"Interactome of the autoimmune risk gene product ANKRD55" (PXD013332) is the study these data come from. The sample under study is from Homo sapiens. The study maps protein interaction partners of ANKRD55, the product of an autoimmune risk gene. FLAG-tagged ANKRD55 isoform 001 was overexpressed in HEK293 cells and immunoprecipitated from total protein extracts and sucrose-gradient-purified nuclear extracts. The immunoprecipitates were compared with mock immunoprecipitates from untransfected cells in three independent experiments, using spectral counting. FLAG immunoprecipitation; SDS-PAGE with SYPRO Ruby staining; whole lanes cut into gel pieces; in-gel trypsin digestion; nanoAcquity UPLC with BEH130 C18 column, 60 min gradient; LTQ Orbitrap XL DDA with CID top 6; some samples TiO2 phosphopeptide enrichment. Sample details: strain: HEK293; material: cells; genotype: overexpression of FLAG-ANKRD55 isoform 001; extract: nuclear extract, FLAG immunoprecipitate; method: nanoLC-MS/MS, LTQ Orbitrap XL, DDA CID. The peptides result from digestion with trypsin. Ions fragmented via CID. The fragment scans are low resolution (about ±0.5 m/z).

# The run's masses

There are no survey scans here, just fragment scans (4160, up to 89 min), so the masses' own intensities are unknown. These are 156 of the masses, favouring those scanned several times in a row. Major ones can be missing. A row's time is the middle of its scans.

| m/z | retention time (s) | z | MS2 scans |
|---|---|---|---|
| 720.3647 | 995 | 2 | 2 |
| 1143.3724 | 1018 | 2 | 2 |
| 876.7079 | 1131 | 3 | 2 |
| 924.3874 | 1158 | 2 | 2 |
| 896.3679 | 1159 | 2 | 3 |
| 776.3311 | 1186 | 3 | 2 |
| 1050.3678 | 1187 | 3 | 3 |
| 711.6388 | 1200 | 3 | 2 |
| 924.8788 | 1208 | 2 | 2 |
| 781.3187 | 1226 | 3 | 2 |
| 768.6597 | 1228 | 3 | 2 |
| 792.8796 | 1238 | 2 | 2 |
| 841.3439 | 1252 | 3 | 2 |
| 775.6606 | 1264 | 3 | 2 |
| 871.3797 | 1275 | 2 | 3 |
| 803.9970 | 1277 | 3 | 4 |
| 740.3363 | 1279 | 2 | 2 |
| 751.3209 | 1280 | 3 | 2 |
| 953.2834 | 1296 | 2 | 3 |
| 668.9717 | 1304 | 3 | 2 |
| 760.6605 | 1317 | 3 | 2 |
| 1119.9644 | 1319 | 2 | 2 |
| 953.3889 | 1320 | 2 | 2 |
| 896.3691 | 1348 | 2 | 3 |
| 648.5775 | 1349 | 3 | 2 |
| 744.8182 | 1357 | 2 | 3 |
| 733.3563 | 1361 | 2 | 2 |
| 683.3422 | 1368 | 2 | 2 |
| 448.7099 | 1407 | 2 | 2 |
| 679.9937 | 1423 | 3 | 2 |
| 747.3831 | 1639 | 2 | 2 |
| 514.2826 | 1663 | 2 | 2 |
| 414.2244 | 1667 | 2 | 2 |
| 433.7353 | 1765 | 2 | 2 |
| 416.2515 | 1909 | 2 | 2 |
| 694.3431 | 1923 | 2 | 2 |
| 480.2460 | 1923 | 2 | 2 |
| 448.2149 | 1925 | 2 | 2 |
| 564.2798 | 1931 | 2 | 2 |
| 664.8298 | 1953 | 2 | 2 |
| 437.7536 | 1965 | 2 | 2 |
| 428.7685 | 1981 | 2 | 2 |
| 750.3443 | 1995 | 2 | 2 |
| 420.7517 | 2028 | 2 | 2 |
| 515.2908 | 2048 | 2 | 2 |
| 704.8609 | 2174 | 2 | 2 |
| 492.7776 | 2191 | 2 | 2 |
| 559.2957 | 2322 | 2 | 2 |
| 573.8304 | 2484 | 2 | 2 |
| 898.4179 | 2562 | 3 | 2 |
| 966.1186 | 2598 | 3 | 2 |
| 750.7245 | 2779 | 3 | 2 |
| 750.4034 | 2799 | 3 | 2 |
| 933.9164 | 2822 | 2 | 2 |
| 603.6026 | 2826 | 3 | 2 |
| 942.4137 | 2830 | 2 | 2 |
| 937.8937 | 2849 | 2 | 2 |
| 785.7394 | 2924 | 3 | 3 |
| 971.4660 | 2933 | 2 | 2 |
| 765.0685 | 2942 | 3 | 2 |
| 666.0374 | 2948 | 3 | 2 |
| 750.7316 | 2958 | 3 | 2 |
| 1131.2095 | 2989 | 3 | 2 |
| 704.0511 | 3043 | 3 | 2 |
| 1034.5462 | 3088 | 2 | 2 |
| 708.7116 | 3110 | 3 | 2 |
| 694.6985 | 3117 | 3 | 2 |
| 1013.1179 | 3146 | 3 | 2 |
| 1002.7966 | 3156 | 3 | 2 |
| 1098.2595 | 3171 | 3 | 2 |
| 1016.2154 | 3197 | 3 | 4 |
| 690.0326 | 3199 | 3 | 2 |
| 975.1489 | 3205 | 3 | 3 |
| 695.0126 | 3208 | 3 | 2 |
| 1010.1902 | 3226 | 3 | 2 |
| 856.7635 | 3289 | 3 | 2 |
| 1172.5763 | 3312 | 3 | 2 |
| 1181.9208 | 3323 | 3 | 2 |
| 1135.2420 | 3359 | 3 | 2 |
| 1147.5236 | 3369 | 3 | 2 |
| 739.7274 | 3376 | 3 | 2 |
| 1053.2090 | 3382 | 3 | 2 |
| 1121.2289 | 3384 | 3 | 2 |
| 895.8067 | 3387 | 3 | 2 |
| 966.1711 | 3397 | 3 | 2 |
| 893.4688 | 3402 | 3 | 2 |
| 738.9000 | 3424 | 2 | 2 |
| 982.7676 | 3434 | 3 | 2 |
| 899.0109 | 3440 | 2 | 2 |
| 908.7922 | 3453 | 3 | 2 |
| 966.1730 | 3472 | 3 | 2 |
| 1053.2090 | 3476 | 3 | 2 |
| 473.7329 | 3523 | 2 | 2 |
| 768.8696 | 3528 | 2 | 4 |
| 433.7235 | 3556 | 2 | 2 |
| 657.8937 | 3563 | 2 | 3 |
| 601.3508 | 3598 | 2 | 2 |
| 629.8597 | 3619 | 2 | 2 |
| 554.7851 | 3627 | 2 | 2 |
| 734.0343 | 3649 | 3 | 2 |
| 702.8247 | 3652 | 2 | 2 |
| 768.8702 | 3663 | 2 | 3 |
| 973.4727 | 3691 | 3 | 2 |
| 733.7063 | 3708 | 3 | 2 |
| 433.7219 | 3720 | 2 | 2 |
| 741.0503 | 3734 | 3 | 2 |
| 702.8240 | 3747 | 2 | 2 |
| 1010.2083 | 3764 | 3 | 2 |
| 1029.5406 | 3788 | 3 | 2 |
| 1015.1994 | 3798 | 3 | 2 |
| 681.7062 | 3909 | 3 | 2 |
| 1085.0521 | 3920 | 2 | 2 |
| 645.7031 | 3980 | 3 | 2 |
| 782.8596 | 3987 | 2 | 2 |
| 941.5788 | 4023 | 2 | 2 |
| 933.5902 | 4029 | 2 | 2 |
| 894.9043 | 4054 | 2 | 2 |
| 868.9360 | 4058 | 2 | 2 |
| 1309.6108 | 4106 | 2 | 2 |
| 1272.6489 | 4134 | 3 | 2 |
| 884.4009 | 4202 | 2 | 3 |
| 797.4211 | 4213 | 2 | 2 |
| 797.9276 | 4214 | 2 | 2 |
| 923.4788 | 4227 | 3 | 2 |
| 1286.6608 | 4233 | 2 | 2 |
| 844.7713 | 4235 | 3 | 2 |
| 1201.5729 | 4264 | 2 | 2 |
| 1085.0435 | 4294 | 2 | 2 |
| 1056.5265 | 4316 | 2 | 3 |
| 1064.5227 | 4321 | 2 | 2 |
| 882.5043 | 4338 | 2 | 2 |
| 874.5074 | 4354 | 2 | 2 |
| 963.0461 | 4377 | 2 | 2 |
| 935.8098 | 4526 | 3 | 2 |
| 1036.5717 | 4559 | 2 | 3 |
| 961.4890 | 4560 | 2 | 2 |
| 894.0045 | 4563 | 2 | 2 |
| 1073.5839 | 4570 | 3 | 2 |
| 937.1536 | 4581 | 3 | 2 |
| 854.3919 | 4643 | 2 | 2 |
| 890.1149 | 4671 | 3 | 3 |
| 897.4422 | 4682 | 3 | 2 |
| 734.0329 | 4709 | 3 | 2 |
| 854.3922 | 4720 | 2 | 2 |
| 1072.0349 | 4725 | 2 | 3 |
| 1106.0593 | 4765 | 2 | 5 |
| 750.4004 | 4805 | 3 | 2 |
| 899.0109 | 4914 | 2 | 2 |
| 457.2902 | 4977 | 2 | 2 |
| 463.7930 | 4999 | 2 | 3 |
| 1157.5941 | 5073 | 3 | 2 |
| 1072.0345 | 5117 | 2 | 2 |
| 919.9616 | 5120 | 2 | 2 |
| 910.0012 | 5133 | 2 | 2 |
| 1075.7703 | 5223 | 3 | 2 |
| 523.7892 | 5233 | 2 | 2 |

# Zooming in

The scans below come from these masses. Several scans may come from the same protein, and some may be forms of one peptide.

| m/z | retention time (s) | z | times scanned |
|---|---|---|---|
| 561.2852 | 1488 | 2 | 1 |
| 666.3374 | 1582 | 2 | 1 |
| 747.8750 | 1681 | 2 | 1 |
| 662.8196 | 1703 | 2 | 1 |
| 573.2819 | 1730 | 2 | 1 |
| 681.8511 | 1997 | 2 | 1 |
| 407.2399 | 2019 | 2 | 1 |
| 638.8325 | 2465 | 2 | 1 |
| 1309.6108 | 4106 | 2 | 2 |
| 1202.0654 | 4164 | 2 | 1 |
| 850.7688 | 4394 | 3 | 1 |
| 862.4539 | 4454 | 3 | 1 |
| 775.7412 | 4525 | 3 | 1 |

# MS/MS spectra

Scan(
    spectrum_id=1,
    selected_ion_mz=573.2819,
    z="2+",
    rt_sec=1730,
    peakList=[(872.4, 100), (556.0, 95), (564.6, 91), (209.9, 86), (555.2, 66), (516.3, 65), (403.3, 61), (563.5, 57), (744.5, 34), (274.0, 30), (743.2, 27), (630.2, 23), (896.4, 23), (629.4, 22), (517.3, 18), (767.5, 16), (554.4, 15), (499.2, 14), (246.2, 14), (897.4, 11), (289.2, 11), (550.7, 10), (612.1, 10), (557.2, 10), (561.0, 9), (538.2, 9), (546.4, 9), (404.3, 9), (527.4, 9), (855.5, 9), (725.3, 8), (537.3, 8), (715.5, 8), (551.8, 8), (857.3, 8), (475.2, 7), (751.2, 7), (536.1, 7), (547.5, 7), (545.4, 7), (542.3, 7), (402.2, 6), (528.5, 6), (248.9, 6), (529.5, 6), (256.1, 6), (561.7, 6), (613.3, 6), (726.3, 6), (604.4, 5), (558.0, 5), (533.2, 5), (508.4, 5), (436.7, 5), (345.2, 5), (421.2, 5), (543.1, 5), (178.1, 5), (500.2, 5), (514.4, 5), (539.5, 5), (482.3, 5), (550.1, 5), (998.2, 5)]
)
Peak labels: 289.2 y2; 403.3 y3; 516.3 y4; 629.4 y5; 744.5 y6; 872.4 y7; 436.7 y7++; 274.0 b2; 402.2 b3; 630.2 b5; 743.2 b6; 857.3 b7; 855.5 y7-NH3; 256.1 b2-H2O; 499.2 b4-H2O; 725.3 b6-H2O; 246.2 a2; 564.6 prec-H2O++; 404.3 y3 isotope
Leading candidate: [Carbamidomethyl]-SEQDLLNNR - low, 55%

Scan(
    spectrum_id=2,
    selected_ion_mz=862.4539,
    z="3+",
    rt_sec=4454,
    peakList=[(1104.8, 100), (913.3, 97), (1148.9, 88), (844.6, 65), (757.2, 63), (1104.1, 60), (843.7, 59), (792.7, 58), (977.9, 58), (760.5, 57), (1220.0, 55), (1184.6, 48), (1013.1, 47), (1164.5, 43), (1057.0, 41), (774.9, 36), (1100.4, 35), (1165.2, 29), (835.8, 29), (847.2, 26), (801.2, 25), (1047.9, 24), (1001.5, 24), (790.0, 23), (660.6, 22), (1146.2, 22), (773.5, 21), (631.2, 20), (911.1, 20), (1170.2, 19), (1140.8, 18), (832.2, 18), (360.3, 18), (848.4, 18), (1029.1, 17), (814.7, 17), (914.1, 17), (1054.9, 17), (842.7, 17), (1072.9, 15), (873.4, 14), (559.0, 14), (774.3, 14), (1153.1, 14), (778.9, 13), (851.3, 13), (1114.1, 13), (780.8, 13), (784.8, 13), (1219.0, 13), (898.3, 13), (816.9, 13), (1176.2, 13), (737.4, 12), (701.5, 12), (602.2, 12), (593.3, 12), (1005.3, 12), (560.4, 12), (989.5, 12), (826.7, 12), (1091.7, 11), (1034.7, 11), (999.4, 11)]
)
Peak labels: 360.3 y4; 560.4 y6; 631.2 y7; 760.5 y8; 873.4 y9; 1001.5 y10; 593.3 y12++; 778.9 y15++; 835.8 y16++; 1100.4 y21++; 1164.5 y22++; 814.7 y23+++; 559.0 b5; 801.2 b7; 757.2 b13++; 792.7 b14++; 913.3 b16++; 977.9 b17++; 1057.0 b19++; 1148.9 b21++; 1184.6 b22++; 1220.0 b23++; 898.3 b8-H2O
Leading candidate: [Carbamidomethyl]-SLEGDLEDLKDQIAQLEASLAAAK - moderate, 70%

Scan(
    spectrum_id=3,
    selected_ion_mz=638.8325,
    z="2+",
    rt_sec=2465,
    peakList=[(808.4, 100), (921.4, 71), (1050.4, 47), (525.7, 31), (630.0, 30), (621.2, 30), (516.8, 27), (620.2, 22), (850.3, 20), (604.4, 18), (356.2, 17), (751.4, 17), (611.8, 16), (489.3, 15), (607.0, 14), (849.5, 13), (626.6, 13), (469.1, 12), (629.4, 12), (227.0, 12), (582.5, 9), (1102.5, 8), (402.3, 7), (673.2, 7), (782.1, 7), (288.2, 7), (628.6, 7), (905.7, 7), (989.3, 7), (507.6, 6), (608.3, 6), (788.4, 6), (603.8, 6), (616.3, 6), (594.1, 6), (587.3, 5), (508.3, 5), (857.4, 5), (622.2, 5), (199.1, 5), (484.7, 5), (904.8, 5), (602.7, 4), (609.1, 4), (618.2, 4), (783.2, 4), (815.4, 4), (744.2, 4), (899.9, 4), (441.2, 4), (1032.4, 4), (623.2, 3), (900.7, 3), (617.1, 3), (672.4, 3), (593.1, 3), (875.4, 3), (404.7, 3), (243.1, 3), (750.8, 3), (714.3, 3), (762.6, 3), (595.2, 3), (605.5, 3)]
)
Peak labels: 288.2 y2; 402.3 y3; 489.3 y4; 604.4 y5; 751.4 y6; 808.4 y7; 921.4 y8; 1050.4 y9; 525.7 y9++; 582.5 y10++; 227.0 b2; 356.2 b3; 469.1 b4; 788.4 b7; 875.4 b8; 1102.5 b10; 587.3 y5-NH3; 1032.4 y9-H2O; 516.8 y9-H2O++; 508.3 b5-H2O; 857.4 b8-H2O; 199.1 a2; 441.2 a4; 630.0 prec-H2O++; 605.5 y5 isotope
Leading candidate: LLELGM[Oxidation]DSNLR - very high, 99%

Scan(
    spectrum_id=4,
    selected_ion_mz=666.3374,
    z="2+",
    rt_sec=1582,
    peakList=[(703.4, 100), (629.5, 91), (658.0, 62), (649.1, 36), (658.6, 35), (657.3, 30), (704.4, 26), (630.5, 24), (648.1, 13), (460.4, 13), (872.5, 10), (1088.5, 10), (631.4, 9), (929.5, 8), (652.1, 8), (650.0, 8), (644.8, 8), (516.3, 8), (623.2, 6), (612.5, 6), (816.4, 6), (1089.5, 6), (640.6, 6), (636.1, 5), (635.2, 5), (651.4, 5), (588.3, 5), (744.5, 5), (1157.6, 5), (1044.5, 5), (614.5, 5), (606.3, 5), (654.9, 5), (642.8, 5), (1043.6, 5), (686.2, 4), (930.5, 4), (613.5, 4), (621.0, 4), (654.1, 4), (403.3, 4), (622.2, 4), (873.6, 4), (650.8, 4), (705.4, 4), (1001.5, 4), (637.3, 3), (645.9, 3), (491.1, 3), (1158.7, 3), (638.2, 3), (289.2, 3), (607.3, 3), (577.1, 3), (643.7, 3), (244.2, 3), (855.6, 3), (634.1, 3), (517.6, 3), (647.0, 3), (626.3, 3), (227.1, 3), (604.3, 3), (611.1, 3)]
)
Peak labels: 289.2 y2; 403.3 y3; 516.3 y4; 629.5 y5; 744.5 y6; 872.5 y7; 1088.5 y9; 244.2 b2; 460.4 b4; 588.3 b5; 703.4 b6; 816.4 b7; 929.5 b8; 1043.6 b9; 1157.6 b10; 612.5 y5-NH3; 855.6 y7-NH3; 227.1 b2-NH3; 657.3 prec-H2O++; 630.5 y5 isotope; 704.4 b6 isotope; 873.6 y7 isotope; 930.5 b8 isotope; 1089.5 y9 isotope; 1158.7 b10 isotope
Leading candidate: SRSEQDLLNNR - very high, 99%

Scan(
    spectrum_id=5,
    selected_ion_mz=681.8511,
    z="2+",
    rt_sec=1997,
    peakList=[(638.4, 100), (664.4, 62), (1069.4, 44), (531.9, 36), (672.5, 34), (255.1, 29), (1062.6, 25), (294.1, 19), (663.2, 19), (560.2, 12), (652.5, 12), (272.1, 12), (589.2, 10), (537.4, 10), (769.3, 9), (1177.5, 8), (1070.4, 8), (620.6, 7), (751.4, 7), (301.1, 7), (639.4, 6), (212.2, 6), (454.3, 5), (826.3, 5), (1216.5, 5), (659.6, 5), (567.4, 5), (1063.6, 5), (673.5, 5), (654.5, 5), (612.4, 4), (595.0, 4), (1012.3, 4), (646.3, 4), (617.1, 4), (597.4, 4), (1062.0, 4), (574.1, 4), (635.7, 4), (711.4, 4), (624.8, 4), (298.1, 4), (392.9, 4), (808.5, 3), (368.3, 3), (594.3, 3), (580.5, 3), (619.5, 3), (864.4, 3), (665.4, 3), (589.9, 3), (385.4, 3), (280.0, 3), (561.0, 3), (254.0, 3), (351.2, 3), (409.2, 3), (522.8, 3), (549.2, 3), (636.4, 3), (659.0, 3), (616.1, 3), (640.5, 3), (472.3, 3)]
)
Peak labels: 294.1 y2; 409.2 y3; 537.4 y4; 652.5 y5; 751.4 y6; 864.4 y7; 1062.6 y9; 531.9 y9++; 1177.5 y10; 589.2 y10++; 301.1 b3; 612.4 b6; 711.4 b7; 826.3 b8; 1069.4 b10; 1216.5 b11; 594.3 b6-H2O; 808.5 b8-H2O; 672.5 prec-H2O++; 1063.6 y9 isotope; 1070.4 b10 isotope
Leading candidate: [Carbamidomethyl]-GADPTLVDKDFK - high, 85%

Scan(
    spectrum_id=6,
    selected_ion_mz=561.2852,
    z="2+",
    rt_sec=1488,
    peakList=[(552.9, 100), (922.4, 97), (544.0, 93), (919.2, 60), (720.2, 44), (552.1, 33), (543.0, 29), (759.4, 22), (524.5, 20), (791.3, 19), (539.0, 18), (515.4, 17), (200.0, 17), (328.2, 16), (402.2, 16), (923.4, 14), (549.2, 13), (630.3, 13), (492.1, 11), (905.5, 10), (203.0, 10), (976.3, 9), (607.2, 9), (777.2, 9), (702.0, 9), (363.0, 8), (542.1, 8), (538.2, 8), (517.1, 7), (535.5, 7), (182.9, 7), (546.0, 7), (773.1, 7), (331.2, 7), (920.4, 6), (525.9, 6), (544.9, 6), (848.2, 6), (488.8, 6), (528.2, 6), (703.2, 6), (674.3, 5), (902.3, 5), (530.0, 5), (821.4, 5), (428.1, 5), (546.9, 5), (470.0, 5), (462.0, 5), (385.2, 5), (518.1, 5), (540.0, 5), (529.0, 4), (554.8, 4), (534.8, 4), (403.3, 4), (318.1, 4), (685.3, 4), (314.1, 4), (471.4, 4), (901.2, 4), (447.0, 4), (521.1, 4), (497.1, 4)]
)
Peak labels: 331.2 y2; 402.2 y3; 630.3 y5; 759.4 y6; 922.4 y7; 200.0 b2; 363.0 b3; 492.1 b4; 720.2 b6; 791.3 b7; 314.1 y2-NH3; 385.2 y3-NH3; 905.5 y7-NH3; 552.1 prec-H2O++; 403.3 y3 isotope; 923.4 y7 isotope
Leading candidate: AQYEEVARR - high, 90%

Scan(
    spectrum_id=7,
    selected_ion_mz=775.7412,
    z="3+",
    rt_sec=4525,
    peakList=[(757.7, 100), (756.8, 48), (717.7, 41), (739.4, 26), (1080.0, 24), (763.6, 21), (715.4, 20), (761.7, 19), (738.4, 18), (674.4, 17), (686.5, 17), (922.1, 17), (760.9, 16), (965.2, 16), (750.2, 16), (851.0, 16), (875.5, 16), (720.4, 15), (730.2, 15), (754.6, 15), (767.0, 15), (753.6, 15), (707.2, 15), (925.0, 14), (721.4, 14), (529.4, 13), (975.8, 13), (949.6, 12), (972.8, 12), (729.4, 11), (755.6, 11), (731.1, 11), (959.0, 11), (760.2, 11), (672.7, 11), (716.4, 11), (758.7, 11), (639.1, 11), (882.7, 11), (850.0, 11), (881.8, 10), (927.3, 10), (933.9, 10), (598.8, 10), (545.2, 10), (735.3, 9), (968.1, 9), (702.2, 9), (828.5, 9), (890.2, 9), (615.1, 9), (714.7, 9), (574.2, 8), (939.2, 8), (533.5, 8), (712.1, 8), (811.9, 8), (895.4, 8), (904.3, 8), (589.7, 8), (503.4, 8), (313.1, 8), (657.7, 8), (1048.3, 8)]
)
Peak labels: none
Leading candidate: unassigned

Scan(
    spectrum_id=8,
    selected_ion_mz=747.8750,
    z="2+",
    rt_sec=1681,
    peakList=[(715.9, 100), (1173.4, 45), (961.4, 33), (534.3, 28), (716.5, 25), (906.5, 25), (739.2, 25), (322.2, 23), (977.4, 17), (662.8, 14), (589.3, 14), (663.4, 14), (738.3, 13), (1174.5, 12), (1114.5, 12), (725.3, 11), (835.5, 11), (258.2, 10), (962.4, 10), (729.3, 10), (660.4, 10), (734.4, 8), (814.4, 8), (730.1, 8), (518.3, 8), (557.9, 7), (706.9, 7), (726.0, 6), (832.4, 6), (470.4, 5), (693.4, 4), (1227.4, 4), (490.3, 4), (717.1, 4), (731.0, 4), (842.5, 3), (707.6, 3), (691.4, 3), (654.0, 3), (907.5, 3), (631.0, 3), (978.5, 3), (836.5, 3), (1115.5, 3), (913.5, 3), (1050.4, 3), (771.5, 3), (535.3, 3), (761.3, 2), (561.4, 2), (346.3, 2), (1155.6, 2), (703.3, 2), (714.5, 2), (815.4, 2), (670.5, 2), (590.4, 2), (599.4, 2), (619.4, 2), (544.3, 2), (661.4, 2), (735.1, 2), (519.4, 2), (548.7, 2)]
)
Peak labels: 322.2 y2; 534.3 y4; 663.4 y5; 734.4 y6; 835.5 y7; 906.5 y8; 977.4 y9; 1114.5 y10; 557.9 y10++; 662.8 y12++; 518.3 b4; 589.3 b5; 660.4 b6; 761.3 b7; 832.4 b8; 961.4 b9; 1173.4 b11; 814.4 b8-H2O; 1155.6 b11-H2O; 490.3 a4; 561.4 a5; 739.2 prec-H2O++; 519.4 b4 isotope; 535.3 y4 isotope; 590.4 b5 isotope; 661.4 b6 isotope; 815.4 b8-H2O isotope; 836.5 y7 isotope; 907.5 y8 isotope; 962.4 b9 isotope; 978.5 y9 isotope; 1115.5 y10 isotope; 1174.5 b11 isotope
Leading candidate: [Carbamidomethyl]-LPLHAATAEPDM[Oxidation]R - moderate, 75%

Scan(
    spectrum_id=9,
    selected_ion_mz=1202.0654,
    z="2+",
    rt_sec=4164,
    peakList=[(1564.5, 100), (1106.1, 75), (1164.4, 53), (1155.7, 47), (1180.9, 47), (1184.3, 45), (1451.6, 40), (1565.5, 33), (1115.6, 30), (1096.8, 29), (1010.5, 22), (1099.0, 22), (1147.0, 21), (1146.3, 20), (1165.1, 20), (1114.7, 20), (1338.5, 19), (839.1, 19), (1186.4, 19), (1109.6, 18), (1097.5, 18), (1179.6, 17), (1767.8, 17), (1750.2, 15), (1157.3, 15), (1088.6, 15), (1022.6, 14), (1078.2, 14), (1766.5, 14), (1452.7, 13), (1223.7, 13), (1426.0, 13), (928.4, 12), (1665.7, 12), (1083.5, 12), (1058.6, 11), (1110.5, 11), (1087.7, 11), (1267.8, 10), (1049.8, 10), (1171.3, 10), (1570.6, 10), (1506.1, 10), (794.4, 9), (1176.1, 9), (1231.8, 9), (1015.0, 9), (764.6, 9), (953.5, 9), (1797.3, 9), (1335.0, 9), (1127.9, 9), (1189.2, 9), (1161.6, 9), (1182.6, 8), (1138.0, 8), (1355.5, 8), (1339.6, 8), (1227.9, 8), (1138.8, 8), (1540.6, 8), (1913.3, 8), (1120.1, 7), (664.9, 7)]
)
Peak labels: 1180.9 y11; 794.4 b6; 1010.5 b8; 1109.6 b9; 1338.5 b11; 1451.6 b12; 1564.5 b13; 1665.7 b14; 1015.0 b17++; 1058.6 b18++; 1164.4 b20++; 1110.5 b9 isotope; 1339.6 b11 isotope; 1452.7 b12 isotope; 1565.5 b13 isotope
Leading candidate: YREEDTSEVNDIITTFDSIVG - very high, 99%

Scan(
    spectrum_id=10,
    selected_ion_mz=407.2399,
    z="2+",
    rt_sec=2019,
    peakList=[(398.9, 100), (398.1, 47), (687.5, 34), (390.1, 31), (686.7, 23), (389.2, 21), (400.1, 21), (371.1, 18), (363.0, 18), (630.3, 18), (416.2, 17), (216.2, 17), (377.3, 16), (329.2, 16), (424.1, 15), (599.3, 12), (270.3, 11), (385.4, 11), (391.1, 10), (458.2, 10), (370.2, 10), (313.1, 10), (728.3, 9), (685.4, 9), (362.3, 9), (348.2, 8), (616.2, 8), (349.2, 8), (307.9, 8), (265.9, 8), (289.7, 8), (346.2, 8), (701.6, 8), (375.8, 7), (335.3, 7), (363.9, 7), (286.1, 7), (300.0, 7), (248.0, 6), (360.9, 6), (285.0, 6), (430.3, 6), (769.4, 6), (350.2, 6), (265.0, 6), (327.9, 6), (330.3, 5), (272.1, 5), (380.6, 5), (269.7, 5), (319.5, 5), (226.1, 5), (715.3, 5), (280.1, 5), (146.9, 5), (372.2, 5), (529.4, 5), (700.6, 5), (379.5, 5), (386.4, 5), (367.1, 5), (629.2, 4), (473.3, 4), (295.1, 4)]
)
Peak labels: 272.1 y2; 329.2 y3; 416.2 y4; 473.3 y5; 629.2 y6; 313.1 a3
Leading candidate: LARGSGPR - very high, 98%

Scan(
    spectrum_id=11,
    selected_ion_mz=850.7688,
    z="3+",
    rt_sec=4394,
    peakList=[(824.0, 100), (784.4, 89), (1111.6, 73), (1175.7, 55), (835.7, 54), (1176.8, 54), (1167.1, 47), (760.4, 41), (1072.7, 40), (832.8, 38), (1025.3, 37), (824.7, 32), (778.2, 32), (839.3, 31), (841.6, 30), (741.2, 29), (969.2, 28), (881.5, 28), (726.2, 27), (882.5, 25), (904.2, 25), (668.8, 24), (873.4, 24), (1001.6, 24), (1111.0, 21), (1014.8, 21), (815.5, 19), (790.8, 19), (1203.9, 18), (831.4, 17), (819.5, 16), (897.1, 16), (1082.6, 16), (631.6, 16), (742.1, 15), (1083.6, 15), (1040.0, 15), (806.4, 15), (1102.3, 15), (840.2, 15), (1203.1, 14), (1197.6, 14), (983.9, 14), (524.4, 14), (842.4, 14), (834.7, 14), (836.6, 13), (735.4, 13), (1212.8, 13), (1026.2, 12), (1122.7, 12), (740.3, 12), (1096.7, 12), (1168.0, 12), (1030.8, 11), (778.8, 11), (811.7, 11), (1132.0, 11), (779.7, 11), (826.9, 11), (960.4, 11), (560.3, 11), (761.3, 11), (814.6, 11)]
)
Peak labels: 560.3 y6; 631.6 y7; 760.4 y8; 873.4 y9; 1001.6 y10; 1072.7 y11; 835.7 y16++; 904.2 y17++; 1025.3 y19++; 1082.6 y20++; 1175.7 y22++; 784.4 y22+++; 881.5 b8; 839.3 b15++; 1167.1 b22++; 1122.7 b10 or b21-H2O++; 761.3 y8 isotope
Leading candidate: SLEGDLEDLKDQIAQLEASLAAAK plus a sodium ion in place of a proton (+21.982 Da), site not determined - high, 90%

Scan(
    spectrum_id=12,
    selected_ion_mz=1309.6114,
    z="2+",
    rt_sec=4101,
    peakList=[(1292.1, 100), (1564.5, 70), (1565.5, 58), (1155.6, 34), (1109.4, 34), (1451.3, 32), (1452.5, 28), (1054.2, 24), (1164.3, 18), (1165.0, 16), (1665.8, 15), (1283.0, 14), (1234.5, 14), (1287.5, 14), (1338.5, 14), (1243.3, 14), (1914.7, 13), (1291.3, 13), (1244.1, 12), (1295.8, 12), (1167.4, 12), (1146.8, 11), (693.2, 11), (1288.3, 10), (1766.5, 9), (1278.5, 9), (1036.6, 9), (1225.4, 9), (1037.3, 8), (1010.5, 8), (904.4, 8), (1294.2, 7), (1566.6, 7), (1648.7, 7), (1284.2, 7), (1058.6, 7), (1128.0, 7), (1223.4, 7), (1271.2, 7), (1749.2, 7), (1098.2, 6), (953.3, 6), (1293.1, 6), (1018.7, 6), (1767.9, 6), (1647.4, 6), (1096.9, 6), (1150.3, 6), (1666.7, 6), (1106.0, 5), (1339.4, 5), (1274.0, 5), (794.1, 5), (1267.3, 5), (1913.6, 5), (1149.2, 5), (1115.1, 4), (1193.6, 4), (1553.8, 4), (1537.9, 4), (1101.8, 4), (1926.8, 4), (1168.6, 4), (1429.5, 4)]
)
Against scan 9, the neutral mass is about 215.09 Da heavier. Recurring here: scan 9's b6, b8, b9, b11, b12, b13, b14 and b20++.
Peak labels: 953.3 y9; 1054.2 y10; 1167.4 y11; 693.2 b5; 794.1 b6; 1010.5 b8; 1109.4 b9; 1223.4 b10; 1338.5 b11; 1451.3 b12; 1564.5 b13; 1665.8 b14; 1766.5 b15; 1913.6 b16; 1164.3 b20++; 1037.3 y10-NH3; 1648.7 b14-NH3; 1155.6 b20-H2O++; 1168.6 y11 isotope; 1339.4 b11 isotope; 1452.5 b12 isotope; 1565.5 b13 isotope; 1666.7 b14 isotope
Leading candidate: YREEDTSEVNDIITTFDSIVGTN - very high, 99%

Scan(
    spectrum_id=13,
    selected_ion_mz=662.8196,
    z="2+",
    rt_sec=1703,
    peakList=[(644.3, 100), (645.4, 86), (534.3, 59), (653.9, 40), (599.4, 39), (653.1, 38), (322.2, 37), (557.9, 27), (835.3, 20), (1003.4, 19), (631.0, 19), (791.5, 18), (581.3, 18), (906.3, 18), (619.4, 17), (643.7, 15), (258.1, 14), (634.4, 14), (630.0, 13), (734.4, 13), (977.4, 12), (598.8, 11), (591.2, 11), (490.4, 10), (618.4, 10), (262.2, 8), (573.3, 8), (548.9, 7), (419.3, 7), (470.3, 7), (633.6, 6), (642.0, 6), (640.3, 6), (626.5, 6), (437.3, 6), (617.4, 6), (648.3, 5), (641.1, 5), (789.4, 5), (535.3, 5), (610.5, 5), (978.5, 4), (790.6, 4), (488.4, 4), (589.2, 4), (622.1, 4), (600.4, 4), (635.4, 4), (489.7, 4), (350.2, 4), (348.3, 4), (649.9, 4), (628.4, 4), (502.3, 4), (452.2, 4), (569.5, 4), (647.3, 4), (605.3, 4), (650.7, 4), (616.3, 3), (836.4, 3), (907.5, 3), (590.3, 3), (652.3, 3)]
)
Peak labels: 322.2 y2; 437.3 y3; 534.3 y4; 734.4 y6; 835.3 y7; 906.3 y8; 977.4 y9; 557.9 y10++; 348.3 b3; 419.3 b4; 490.4 b5; 591.2 b6; 791.5 b8; 1003.4 b10; 573.3 b6-H2O; 644.3 b7-H2O; 634.4 a7; 653.9 prec-H2O++; 535.3 y4 isotope; 836.4 y7 isotope; 978.5 y9 isotope
Leading candidate: PLHAATAEPDM[Oxidation]R - very high, 99%

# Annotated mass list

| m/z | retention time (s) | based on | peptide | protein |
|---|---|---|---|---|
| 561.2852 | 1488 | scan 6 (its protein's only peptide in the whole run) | AQYEEVARR | KRT84 (or a close relative), a contaminant (rests on one peptide) |
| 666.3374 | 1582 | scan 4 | SRSEQDLLNNR | ANKRD55 |
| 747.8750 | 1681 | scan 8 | [Carbamidomethyl]-LPLHAATAEPDM[Oxidation]R (uncertain) | ANKRD55, if the peptide is right |
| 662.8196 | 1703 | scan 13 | PLHAATAEPDM[Oxidation]R | ANKRD55 |
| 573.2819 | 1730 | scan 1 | [Carbamidomethyl]-SEQDLLNNR (uncertain) | ANKRD55, if the peptide is right |
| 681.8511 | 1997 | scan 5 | [Carbamidomethyl]-GADPTLVDKDFK | ANKRD55 |
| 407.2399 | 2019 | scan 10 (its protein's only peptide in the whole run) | LARGSGPR | TOGARAM2 (rests on one peptide) |
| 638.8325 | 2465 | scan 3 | LLELGM[Oxidation]DSNLR | ANKRD55 |
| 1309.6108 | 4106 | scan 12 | YREEDTSEVNDIITTFDSIVGTN | ANKRD55 |
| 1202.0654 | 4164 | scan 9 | YREEDTSEVNDIITTFDSIVG | ANKRD55 |
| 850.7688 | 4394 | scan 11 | SLEGDLEDLKDQIAQLEASLAAAK, carrying a sodium ion in place of a proton (+21.982 Da) at an undetermined site | LMNB1 |
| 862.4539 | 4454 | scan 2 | [Carbamidomethyl]-SLEGDLEDLKDQIAQLEASLAAAK (uncertain) | LMNB1, if the peptide is right |
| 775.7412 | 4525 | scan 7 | unassigned | - |

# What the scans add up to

- Scans 3, 4, 5, 9, 12 and 13: 6 peptides of Ankyrin repeat domain-containing protein 55 (ANKRD55, Q3KP44). These scans cover residues 130-141, 185-196, 284-294, 370-392 and 473-483 of its 614 residues. Scans 1 and 8 may belong here too.